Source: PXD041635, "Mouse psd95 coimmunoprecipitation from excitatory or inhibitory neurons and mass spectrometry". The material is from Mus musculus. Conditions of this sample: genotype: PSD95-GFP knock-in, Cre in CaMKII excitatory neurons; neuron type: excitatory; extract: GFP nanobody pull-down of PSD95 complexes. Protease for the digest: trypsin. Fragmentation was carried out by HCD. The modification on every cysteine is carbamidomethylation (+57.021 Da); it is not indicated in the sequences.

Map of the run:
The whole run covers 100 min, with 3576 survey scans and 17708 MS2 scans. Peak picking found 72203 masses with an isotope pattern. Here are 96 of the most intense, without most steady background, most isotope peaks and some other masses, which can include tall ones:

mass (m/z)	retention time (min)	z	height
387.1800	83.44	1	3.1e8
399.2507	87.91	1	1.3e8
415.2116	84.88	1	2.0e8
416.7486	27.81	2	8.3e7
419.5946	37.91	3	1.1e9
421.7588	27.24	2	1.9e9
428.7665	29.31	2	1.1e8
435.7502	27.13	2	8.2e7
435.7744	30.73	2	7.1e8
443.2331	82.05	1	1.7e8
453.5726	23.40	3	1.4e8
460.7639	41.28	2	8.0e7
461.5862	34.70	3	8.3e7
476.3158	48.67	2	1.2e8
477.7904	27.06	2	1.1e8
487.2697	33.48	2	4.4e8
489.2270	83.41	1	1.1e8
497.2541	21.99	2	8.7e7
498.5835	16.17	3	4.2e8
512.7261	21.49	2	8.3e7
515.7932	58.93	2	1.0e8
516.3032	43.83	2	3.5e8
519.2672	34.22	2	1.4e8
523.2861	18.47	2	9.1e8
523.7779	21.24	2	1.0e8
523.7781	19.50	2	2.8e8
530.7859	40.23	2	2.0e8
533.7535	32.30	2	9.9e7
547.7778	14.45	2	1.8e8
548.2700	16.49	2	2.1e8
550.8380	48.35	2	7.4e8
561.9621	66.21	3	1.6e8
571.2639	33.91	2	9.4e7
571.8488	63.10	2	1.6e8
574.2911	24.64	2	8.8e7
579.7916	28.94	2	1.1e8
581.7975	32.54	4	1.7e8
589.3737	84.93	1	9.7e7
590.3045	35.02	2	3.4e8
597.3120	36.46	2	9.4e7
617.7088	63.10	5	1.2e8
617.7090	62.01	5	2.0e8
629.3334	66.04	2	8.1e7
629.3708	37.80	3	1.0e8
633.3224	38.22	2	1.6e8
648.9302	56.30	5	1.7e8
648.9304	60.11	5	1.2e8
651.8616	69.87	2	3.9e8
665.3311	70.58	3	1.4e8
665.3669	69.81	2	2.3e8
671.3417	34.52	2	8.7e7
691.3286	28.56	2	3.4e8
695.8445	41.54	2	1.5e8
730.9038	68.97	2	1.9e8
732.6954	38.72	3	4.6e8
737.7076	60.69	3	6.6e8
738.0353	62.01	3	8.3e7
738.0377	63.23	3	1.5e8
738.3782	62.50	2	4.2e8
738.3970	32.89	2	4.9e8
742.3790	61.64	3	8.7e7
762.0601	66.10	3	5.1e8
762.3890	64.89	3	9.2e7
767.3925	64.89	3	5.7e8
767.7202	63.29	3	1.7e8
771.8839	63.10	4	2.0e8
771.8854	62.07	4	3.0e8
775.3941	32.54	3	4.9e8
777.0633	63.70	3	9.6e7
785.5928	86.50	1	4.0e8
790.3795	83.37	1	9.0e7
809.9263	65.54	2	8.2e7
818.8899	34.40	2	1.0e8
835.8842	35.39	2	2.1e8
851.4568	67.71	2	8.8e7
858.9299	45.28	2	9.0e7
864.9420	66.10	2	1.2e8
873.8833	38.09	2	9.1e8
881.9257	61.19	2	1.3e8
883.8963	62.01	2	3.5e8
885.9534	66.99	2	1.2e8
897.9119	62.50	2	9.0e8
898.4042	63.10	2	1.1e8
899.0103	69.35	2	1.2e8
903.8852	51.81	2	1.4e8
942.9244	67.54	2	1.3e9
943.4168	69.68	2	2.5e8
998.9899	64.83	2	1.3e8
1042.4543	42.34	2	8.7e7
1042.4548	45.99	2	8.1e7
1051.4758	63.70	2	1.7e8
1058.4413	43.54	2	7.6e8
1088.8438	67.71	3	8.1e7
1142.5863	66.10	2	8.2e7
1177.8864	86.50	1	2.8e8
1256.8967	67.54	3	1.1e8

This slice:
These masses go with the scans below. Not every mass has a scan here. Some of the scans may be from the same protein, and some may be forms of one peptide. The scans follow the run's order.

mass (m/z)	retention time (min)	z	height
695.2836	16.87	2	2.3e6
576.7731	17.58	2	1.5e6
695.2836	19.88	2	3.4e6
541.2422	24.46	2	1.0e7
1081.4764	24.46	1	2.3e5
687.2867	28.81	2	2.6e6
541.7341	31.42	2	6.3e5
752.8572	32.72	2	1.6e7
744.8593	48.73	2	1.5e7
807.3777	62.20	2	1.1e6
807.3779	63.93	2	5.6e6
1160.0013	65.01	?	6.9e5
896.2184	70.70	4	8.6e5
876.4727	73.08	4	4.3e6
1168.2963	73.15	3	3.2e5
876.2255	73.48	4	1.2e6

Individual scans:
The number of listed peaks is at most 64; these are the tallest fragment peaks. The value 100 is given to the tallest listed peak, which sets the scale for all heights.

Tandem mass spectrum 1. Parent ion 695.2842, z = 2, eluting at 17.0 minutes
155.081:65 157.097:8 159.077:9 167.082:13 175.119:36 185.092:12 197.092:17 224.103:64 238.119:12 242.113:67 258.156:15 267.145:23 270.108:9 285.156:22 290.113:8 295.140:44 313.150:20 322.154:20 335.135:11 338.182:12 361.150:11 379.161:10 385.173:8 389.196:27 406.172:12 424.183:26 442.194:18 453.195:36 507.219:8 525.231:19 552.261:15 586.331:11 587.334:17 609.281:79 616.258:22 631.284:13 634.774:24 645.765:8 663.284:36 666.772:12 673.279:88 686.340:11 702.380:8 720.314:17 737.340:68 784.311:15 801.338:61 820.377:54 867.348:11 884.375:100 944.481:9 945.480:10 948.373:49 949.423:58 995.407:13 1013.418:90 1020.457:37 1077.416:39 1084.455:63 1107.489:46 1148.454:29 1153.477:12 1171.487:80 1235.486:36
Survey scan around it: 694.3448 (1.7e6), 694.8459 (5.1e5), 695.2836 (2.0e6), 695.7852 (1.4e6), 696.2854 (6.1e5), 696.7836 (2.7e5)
Possible peptides:
1) GPSAEM(ox)QGYMM(ox)R (95%)
2) GPSAEM(ox)QGYM(ox)MR (5%)
The doubt is over which residue is modified.
Source protein: Ras/Rap GTPase-activating protein SynGAP (Syngap1, F6SEU4)
Annotation (best match):
ion	m/z
y1	175.119
y2	322.154
y3	453.195
y4	616.258
y5	673.279
y6	801.338
y7	948.373
y8	1077.416
y9	1148.454
y10	1235.486
y11++	666.772
b2	155.081
b3	242.113
b4	313.150
b5	442.194
y2-CH4SO	258.156
y3-CH4SO	389.196
y4-CH4SO	552.261
y5-CH4SO	609.281
y6-CH4SO	737.340
y6-NH3	784.311
y7-CH4SO	884.375
y8-CH4SO	1013.418
y9-CH4SO	1084.455
y10-CH4SO	1171.487
y11-CH4SO++	634.774
b3-H2O	224.103
b4-H2O	295.140
b5-H2O	424.183
b6-CH4SO	525.231
a4	285.156
parent-CH4SO++	663.284
int(PSAE)	385.173

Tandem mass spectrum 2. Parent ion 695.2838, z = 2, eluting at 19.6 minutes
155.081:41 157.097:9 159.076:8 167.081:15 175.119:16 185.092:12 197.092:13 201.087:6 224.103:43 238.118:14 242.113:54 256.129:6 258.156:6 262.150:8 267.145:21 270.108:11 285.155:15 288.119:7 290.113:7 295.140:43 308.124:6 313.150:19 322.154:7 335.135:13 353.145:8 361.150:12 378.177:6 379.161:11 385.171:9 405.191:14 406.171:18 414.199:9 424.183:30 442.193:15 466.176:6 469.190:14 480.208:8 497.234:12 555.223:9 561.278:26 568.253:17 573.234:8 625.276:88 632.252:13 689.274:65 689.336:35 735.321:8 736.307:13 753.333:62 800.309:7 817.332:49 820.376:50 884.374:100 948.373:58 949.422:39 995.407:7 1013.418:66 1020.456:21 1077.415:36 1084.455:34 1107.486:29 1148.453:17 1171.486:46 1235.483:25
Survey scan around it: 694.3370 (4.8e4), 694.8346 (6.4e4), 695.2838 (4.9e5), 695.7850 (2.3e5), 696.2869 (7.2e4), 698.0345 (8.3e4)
The same precursor as scan 1, but 3 min later. A modification may sit on another residue here, which would move the fragments between the two sites. The peaks in common include scan 1's b4, b5, y1, y2, y7, y8, y9 and y10.
Possible peptides:
1) GPSAEMQGYM(ox)M(ox)R (99%)
Source protein: Ras/Rap GTPase-activating protein SynGAP (Syngap1, F6SEU4)
Annotation:
ion	m/z
y1	175.119
y2	322.154
y3	469.190
y4	632.252
y5	689.274
y6	817.332
y7	948.373
y8	1077.415
y9	1148.453
y10	1235.483
b2	155.081
b3	242.113
b4	313.150
b5	442.193
b6	573.234
y2-CH4SO	258.156
y3-CH4SO	405.191
y4-CH4SO	568.253
y5-CH4SO	625.276
y6-CH4SO	753.333
y6-NH3	800.309
y7-CH4SO	884.374
y7-NH3++	466.176
y8-CH4SO	1013.418
y9-CH4SO	1084.455
y10-CH4SO	1171.486
b3-H2O	224.103
b4-H2O	295.140
b5-H2O	424.183
b6-H2O	555.223
a4	285.155
a5	414.199
int(PSA-H2O)	238.118
int(PSA)	256.129
int(SAE-H2O)	270.108
int(SAE)	288.119
int(PSAE)	385.171

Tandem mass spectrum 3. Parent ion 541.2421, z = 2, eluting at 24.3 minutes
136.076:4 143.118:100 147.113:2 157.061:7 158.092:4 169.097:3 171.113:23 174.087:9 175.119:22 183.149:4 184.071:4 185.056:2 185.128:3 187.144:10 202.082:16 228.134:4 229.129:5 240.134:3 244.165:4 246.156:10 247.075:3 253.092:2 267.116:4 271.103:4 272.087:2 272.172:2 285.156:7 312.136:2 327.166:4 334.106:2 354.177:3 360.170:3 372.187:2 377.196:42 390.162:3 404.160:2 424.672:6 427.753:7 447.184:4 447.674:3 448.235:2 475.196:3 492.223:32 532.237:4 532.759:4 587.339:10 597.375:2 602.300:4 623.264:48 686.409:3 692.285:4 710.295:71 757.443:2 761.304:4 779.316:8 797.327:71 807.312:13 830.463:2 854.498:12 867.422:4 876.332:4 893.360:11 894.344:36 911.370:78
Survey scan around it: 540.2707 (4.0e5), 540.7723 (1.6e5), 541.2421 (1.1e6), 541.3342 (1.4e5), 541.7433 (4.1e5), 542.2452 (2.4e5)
Possible peptides:
1) GLNSSMDMAR (99%)
Source protein: Ras/Rap GTPase-activating protein SynGAP (Syngap1, F6SEU4)
Annotation:
ion	m/z
y1	175.119
y2	246.156
y3	377.196
y4	492.223
y5	623.264
y5++	312.136
y6	710.295
y7	797.327
y8	911.370
b2	171.113
b3	285.156
b4	372.187
y1-NH3	158.092
y2-NH3	229.129
y3-NH3	360.170
y4-NH3	475.196
y6-H2O	692.285
y7-H2O	779.316
y7-H2O++	390.162
y8-H2O	893.360
y8-NH3	894.344
y8-H2O++	447.184
y8-NH3++	447.674
b4-H2O	354.177
a2	143.118
parent-H2O++	532.237
int(NS-CO)	174.087
int(NS-H2O)	184.071
int(NS)	202.082
int(LN)	228.134
int(MD)	247.075
int(SMD)	334.106

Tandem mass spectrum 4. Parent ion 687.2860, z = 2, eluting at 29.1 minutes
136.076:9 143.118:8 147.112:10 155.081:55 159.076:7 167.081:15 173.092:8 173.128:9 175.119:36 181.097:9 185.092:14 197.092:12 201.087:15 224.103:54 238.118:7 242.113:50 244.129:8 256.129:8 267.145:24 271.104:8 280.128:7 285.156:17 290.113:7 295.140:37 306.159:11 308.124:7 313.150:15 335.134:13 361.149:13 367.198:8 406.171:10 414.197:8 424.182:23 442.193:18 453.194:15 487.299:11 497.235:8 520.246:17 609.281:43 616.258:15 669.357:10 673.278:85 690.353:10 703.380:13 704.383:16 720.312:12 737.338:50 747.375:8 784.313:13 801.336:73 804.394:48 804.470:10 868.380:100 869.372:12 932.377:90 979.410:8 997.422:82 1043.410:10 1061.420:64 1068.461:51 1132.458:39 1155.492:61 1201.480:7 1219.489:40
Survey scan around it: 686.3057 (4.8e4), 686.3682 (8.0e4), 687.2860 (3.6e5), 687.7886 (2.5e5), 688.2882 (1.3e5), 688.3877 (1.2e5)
Compared with scan 2, this peptide measures about 16.00 Da lighter. Shared peaks include that scan's b2, b3, b4, b5 and y1. Moved by the same mass: scan 2's y2 to 306.159, y3 to 453.194, y4 to 616.258, y5 to 673.278, y6 to 801.336.
Possible peptides:
1) GPSAEMQGYM(ox)MR (75%)
2) GPSAEMQGYMM(ox)R (20%)
The doubt is over which residue is modified.
Source protein: Ras/Rap GTPase-activating protein SynGAP (Syngap1, F6SEU4)
Annotation (best match):
ion	m/z
y1	175.119
y2	306.159
y3	453.194
y4	616.258
y5	673.278
y6	801.336
y7	932.377
y8	1061.420
y9	1132.458
y10	1219.489
b2	155.081
b3	242.113
b4	313.150
b5	442.193
y5-CH4SO	609.281
y6-CH4SO	737.338
y6-NH3	784.313
y7-CH4SO	868.380
y8-CH4SO	997.422
y8-H2O	1043.410
y9-CH4SO	1068.461
y10-CH4SO	1155.492
y10-H2O	1201.480
b3-H2O	224.103
b4-H2O	295.140
b5-H2O	424.182
a4	285.156
a5	414.197
int(SA)	159.076
int(PS-H2O)	167.081
int(AE-CO)	173.092
int(PS)	185.092
int(AE)	201.087
int(PSA-H2O)	238.118
int(PSA)	256.129
immonium Y	136.076

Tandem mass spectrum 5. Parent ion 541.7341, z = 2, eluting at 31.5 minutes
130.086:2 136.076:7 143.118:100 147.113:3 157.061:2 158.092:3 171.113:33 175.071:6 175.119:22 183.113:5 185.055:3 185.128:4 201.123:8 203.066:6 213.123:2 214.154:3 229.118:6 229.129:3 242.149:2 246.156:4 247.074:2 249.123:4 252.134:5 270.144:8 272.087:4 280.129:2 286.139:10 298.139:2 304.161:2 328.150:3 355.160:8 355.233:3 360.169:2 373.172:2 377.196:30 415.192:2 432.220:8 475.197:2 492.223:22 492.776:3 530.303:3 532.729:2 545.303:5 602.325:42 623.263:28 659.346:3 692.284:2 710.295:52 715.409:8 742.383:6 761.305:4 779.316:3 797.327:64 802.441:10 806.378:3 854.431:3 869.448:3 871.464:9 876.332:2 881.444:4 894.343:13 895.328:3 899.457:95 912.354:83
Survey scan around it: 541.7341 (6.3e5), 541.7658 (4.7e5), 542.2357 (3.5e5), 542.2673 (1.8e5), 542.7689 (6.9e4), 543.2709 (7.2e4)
Relative to scan 3, this peptide measures about 0.98 Da heavier. Recurring here: that scan's b2, y1, y2, y3, y4, y5, y6 and y7. Moved by the same mass: scan 3's b3 to 286.139, b4 to 373.172, y8 to 912.354.
Possible peptides:
1) GLN(deam)SSMDMAR (99%)
Source protein: Ras/Rap GTPase-activating protein SynGAP (Syngap1, F6SEU4)
Annotation:
ion	m/z
y1	175.119
y2	246.156
y3	377.196
y4	492.223
y5	623.263
y6	710.295
y7	797.327
y8	912.354
b2	171.113
b3	286.139
b4	373.172
y1-NH3	158.092
y2-NH3	229.129
y3-NH3	360.169
y4-NH3	475.197
y6-H2O	692.284
y7-H2O	779.316
y8-H2O	894.343
y8-NH3	895.328
b4-H2O	355.160
a2	143.118
parent-H2O++	532.729
int(SS-H2O)	157.061
int(SS)	175.071
int(N(deam)S-H2O)	185.055
int(LN(deam)-CO)	201.123
int(N(deam)S)	203.066
int(LN(deam))	229.118
int(MD)	247.074

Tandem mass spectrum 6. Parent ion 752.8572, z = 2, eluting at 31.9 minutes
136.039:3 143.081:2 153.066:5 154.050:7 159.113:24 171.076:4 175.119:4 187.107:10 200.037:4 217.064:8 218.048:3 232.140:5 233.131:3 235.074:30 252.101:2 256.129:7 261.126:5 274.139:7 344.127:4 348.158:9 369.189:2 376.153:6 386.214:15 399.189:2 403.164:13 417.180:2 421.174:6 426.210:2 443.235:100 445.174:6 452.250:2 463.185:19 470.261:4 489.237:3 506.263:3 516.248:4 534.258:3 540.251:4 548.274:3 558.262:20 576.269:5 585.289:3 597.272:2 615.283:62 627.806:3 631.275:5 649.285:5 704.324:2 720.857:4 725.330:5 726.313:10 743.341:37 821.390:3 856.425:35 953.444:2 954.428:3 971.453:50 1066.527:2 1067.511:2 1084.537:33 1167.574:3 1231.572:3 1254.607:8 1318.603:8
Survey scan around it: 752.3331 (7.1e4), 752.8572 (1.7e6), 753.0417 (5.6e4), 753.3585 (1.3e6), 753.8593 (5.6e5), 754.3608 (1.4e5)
Possible peptides:
1) SVSM(ox)LDLQGDGPGGR (99%)
Source protein: Ras/Rap GTPase-activating protein SynGAP (Syngap1, F6SEU4)
Annotation:
ion	m/z
y1	175.119
y2	232.140
y4	386.214
y5	443.235
y6	558.262
y7	615.283
y8	743.341
y9	856.425
y10	971.453
y11	1084.537
y12	1231.572
y13	1318.603
b2	187.107
b3	274.139
b4	421.174
b5	534.258
b6	649.285
y4-NH3	369.189
y5-NH3	426.210
y6-H2O	540.251
y7-H2O	597.272
y8-H2O	725.330
y8-NH3	726.313
y10-H2O	953.444
y10-NH3	954.428
y11-H2O	1066.527
y11-NH3	1067.511
y12-CH4SO	1167.574
y13-CH4SO	1254.607
b3-H2O	256.129
b4-H2O	403.164
b5-CH4SO	470.261
b5-H2O	516.248
b6-CH4SO	585.289
b6-H2O	631.275
a2	159.113
a5	506.263
parent-CH4SO++	720.857
int(SM(ox)-H2O)	217.064
int(M(ox)L-CO)	233.131
int(SM(ox))	235.074
int(M(ox)L)	261.126
int(SM(ox)L)	348.158
int(M(ox)LD)	376.153
int(SM(ox)LD)	463.185
int(M(ox)LDL)	489.237

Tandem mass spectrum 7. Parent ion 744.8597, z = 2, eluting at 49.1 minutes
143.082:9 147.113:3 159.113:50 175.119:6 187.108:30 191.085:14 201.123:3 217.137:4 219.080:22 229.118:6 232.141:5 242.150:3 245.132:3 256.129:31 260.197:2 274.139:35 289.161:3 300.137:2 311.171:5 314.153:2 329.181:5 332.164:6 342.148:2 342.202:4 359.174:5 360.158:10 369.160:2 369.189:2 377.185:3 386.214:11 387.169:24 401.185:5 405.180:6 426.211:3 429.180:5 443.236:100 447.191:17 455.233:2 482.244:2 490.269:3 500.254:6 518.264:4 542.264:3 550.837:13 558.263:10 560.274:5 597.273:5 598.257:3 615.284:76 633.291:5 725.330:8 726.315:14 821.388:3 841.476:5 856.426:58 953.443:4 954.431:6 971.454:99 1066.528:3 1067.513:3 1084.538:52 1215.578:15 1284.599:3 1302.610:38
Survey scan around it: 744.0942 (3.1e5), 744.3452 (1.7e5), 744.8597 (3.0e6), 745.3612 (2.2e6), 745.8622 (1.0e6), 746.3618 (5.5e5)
Relative to scan 6, the neutral mass is about 16.00 Da lighter. The peaks in common include scan 6's y2, y4, y5, y6, y7, y9, y10 and y11. Moved by the same mass: scan 6's b4 to 405.180, b5 to 518.264, b6 to 633.291, y12 to 1215.578, y13 to 1302.610.
Possible peptides:
1) SVSMLDLQGDGPGGR (99%)
Source protein: Ras/Rap GTPase-activating protein SynGAP (Syngap1, F6SEU4)
Annotation:
ion	m/z
y1	175.119
y2	232.141
y3	289.161
y4	386.214
y5	443.236
y6	558.263
y7	615.284
y9	856.426
y10	971.454
y11	1084.538
y12	1215.578
y13	1302.610
b2	187.108
b3	274.139
b4	405.180
b5	518.264
b6	633.291
y4-NH3	369.189
y5-NH3	426.211
y7-H2O	597.273
y7-NH3	598.257
y8-H2O	725.330
y8-NH3	726.315
y10-H2O	953.443
y10-NH3	954.431
y11-H2O	1066.528
y11-NH3	1067.513
y13-H2O	1284.599
b3-H2O	256.129
b4-H2O	387.169
b5-H2O	500.254
a2	159.113
a4	377.185
a5	490.269
int(SM-CO)	191.085
int(LD-CO)	201.123
int(ML-CO)	217.137
int(SM)	219.080
int(LD)	229.118
int(LQ)	242.150
int(ML)	245.132
int(SML-H2O)	314.153
int(SML)	332.164
int(LDL)	342.202
int(MLD)	360.158
int(SMLD)	447.191

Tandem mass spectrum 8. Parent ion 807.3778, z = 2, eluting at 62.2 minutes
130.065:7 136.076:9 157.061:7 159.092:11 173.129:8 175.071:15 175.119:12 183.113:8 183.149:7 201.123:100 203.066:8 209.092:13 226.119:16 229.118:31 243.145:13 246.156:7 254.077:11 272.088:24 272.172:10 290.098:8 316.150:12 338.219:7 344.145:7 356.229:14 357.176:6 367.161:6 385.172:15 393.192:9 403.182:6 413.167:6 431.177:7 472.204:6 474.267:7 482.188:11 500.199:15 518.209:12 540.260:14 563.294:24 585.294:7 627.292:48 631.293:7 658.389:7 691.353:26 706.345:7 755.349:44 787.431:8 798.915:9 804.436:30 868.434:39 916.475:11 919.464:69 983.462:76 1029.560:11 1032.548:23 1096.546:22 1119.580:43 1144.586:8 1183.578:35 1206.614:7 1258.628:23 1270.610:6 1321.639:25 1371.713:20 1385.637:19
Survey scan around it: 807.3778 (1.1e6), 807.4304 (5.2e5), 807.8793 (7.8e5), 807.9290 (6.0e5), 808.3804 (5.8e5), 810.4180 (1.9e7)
Possible peptides:
1) DLN(deam)SSIDLQSFM(ox)AR (99%)
Source protein: Ras/Rap GTPase-activating protein SynGAP (Syngap1, F6SEU4)
Annotation:
ion	m/z
y1	175.119
y2	246.156
y3	393.192
y4	540.260
y5	627.292
y6	755.349
y7	868.434
y8	983.462
y9	1096.546
y10	1183.578
y11	1270.610
y12	1385.637
b2	229.118
b3	344.145
b4	431.177
b5	518.209
b6	631.293
y5-CH4SO	563.294
y6-CH4SO	691.353
y7-CH4SO	804.436
y8-CH4SO	919.464
y9-CH4SO	1032.548
y10-CH4SO	1119.580
y11-CH4SO	1206.614
y12-CH4SO	1321.639
b4-H2O	413.167
b5-H2O	500.199
a2	201.123
a3	316.150
a4	403.182
int(SS-H2O)	157.061
int(SS)	175.071
int(N(deam)S)	203.066
int(N(deam)SS-H2O)	272.088
int(N(deam)SS)	290.098
int(DLQ)	357.176

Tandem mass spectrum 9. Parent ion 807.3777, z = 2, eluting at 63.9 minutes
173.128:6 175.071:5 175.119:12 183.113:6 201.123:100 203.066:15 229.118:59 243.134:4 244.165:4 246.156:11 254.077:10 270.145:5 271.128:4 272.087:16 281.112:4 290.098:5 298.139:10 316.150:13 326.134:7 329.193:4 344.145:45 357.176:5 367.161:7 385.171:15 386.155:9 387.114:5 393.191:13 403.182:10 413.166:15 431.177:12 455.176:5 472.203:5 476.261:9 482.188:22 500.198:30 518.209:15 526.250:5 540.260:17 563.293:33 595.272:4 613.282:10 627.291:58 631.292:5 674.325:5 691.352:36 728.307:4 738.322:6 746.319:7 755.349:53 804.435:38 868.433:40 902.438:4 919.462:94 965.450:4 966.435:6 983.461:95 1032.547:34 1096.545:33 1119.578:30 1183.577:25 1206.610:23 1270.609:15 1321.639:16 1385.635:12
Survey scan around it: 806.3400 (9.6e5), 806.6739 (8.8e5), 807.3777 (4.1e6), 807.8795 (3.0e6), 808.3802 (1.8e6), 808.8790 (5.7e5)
Same precursor as scan 8, but 2 min later. Recurring here: that scan's y5, y6, y7, y8, y9, y10, y11 and y12.
Possible peptides:
1) DLN(deam)SSIDLQSFM(ox)AR (99%)
Source protein: Ras/Rap GTPase-activating protein SynGAP (Syngap1, F6SEU4)
Annotation:
ion	m/z
y1	175.119
y2	246.156
y3	393.191
y4	540.260
y5	627.291
y6	755.349
y7	868.433
y8	983.461
y9	1096.545
y10	1183.577
y11	1270.609
y12	1385.635
b2	229.118
b3	344.145
b4	431.177
b5	518.209
b6	631.292
b7	746.319
y3-CH4SO	329.193
y4-CH4SO	476.261
y5-CH4SO	563.293
y6-CH4SO	691.352
y6-NH3	738.322
y7-CH4SO	804.435
y8-CH4SO	919.462
y8-H2O	965.450
y8-NH3	966.435
y9-CH4SO	1032.547
y10-CH4SO	1119.578
y11-CH4SO	1206.610
y12-CH4SO	1321.639
b3-H2O	326.134
b4-H2O	413.166
b5-H2O	500.198
b6-H2O	613.282
b7-H2O	728.307
a2	201.123
a3	316.150
a4	403.182
int(SS)	175.071
int(N(deam)S)	203.066
int(N(deam)SS-H2O)	272.087
int(N(deam)SS)	290.098
int(DLQ)	357.176

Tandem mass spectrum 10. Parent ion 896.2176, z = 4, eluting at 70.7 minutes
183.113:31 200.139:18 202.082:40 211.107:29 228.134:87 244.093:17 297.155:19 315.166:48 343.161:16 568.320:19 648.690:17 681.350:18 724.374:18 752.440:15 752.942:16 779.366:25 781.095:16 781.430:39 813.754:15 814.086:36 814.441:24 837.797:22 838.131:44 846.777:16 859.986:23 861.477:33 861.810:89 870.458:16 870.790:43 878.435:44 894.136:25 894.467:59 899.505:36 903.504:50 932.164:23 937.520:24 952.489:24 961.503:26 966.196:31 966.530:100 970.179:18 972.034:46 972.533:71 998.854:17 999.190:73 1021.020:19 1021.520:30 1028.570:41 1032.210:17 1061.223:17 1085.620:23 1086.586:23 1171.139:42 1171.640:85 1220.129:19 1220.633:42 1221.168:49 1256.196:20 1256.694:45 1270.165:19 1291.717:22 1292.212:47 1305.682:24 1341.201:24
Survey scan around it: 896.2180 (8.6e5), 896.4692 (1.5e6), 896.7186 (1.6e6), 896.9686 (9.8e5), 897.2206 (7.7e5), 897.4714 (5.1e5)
Possible peptides:
1) LNSSSVSNLAAVGDLLHSSQAS(ph)LTAALGLRPAPAGR (60%)
2) LNSSSVSNLAAVGDLLHSSQASLT(ph)AALGLRPAPAGR (20%)
The doubt is over which residue is modified.
Source protein: Ras/Rap GTPase-activating protein SynGAP (Syngap1, F6SEU4), if the peptide is right
Annotation (best match):
ion	m/z
y6	568.320
y19++	952.489
y20++	1021.020
y24++	1220.129
y24+++	813.754
y25+++	846.777
y26+++	870.458
y27+++	894.136
y30+++	998.854
b2	228.134
b3	315.166
y16-H3PO4++	752.440
y18-H3PO4++	859.986
y19-H3PO4++	903.504
y20-H3PO4++	972.034
y21-H3PO4++	1028.570
y24-H3PO4++	1171.139
y26-H3PO4++	1256.196
y27-H3PO4++	1291.717
b2-NH3	211.107
b3-H2O	297.155
a2	200.139
int(AVGD)	343.161
y16-H3PO4++ isotope	752.942
y24+++ isotope	814.086
y26+++ isotope	870.790
y27+++ isotope	894.467
y20-H3PO4++ isotope	972.533
y20++ isotope	1021.520
y24-H3PO4++ isotope	1171.640
y24++ isotope	1220.633
y26-H3PO4++ isotope	1256.694
y27-H3PO4++ isotope	1292.212

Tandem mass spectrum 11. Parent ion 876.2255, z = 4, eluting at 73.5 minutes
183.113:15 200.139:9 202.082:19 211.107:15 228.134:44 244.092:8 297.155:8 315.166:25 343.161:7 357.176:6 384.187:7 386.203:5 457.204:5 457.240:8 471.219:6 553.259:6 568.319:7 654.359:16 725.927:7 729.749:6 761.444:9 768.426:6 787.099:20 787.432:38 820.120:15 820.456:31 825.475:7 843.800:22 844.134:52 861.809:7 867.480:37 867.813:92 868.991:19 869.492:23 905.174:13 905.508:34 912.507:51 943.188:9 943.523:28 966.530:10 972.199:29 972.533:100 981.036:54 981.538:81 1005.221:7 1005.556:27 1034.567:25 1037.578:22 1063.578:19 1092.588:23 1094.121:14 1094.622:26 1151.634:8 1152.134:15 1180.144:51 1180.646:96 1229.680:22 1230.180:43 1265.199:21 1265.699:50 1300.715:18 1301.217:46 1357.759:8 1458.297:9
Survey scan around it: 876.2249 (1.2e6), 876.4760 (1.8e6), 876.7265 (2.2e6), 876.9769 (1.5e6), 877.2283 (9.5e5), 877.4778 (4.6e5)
Possible peptides:
1) LNSSSVSNLAAVGDLLHSSQASLTAALGLRPAPAGR (99%)
Source protein: Ras/Rap GTPase-activating protein SynGAP (Syngap1, F6SEU4)
Annotation:
ion	m/z
y6	568.319
y15++	725.927
y16++	761.444
y17++	825.475
y18++	868.991
y19++	912.507
y20++	981.036
y20+++	654.359
y21++	1037.578
y22++	1094.121
y22+++	729.749
y23++	1151.634
y24++	1180.144
y24+++	787.099
y25++	1229.680
y25+++	820.120
y26++	1265.199
y26+++	843.800
y27++	1300.715
y27+++	867.480
y28+++	905.174
y29+++	943.188
y30+++	972.199
y31+++	1005.221
b2	228.134
b3	315.166
b2-NH3	211.107
b3-H2O	297.155
b4-H2O	384.187
b5-H2O	471.219
a2	200.139
int(NS)	202.082
int(AVGD)	343.161
int(SNLA)	386.203
y24+++ isotope	787.432
y25+++ isotope	820.456
y26+++ isotope	844.134
y27+++ isotope	867.813
y18++ isotope	869.492
y28+++ isotope	905.508
y29+++ isotope	943.523
y20++ isotope	981.538
y22++ isotope	1094.622
y23++ isotope	1152.134
y24++ isotope	1180.646
y25++ isotope	1230.180
y26++ isotope	1265.699
y27++ isotope	1301.217

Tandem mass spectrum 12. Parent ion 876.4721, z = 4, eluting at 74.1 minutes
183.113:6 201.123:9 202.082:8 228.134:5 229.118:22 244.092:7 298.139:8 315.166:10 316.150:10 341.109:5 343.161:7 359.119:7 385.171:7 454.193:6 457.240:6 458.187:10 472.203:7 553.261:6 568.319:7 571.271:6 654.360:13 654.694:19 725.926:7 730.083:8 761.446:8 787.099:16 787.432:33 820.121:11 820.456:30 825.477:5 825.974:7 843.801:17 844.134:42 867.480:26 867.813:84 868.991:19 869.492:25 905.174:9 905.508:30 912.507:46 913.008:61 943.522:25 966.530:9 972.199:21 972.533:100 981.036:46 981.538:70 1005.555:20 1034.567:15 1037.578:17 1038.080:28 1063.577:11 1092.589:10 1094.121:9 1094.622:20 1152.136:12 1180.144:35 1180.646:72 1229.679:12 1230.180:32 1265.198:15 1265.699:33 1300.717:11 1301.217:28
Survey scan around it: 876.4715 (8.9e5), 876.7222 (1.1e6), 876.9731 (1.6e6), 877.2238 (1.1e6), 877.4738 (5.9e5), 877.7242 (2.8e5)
Against scan 11, the neutral mass is about 0.99 Da heavier. Shared peaks include that scan's y25++, y25+++, y26++, y26+++, y27++, y27+++, y28+++ and y30+++. Moved by the same mass: scan 11's b2 to 229.118, b3 to 316.150.
Possible peptides:
1) LN(deam)SSSVSNLAAVGDLLHSSQASLTAALGLRPAPAGR (85%)
Source protein: Ras/Rap GTPase-activating protein SynGAP (Syngap1, F6SEU4)
Annotation:
ion	m/z
y6	568.319
y15++	725.926
y16++	761.446
y17++	825.477
y18++	868.991
y19++	912.507
y20++	981.036
y20+++	654.360
y21++	1037.578
y22++	1094.121
y24++	1180.144
y24+++	787.099
y25++	1229.679
y25+++	820.121
y26++	1265.198
y26+++	843.801
y27++	1300.717
y27+++	867.480
y28+++	905.174
y30+++	972.199
b2	229.118
b3	316.150
b3-H2O	298.139
b4-H2O	385.171
b5-H2O	472.203
b6-H2O	571.271
a2	201.123
int(AVG)	228.134
int(SNL)	315.166
int(AVGD)	343.161
y20+++ isotope	654.694
y24+++ isotope	787.432
y25+++ isotope	820.456
y17++ isotope	825.974
y26+++ isotope	844.134
y18++ isotope	869.492
y19++ isotope	913.008
y20++ isotope	981.538
y21++ isotope	1038.080
y22++ isotope	1094.622
y24++ isotope	1180.646
y25++ isotope	1230.180
y26++ isotope	1265.699
y27++ isotope	1301.217

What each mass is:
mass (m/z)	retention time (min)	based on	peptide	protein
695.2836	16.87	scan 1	GPSAEM(ox)QGYMM(ox)R (site uncertain)	Syngap1
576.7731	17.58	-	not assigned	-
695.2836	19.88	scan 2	GPSAEMQGYM(ox)M(ox)R	Syngap1
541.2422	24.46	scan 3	GLNSSMDMAR	Syngap1
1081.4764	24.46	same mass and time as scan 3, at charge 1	GLNSSMDMAR	Syngap1
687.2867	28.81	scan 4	GPSAEMQGYM(ox)MR (site uncertain)	Syngap1
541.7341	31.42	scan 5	GLN(deam)SSMDMAR	Syngap1
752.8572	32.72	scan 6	SVSM(ox)LDLQGDGPGGR	Syngap1
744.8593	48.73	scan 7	SVSMLDLQGDGPGGR	Syngap1
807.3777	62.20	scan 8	DLN(deam)SSIDLQSFM(ox)AR	Syngap1
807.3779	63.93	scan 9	DLN(deam)SSIDLQSFM(ox)AR	Syngap1
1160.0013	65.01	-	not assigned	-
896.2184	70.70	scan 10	LNSSSVSNLAAVGDLLHSSQAS(ph)LTAALGLRPAPAGR (uncertain)	Syngap1, if the peptide is right
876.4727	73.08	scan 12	LN(deam)SSSVSNLAAVGDLLHSSQASLTAALGLRPAPAGR	Syngap1
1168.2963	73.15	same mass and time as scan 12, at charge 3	LN(deam)SSSVSNLAAVGDLLHSSQASLTAALGLRPAPAGR	Syngap1
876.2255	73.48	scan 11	LNSSSVSNLAAVGDLLHSSQASLTAALGLRPAPAGR	Syngap1

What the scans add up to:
- Scans 1, 2, 3, 4, 5, 6, 7, 8, 9, 11 and 12: 5 peptides of Ras/Rap GTPase-activating protein SynGAP (Syngap1, F6SEU4). These scans cover residues 750-785 and 840-890 of its 1340 residues. Scan 10 may belong here too.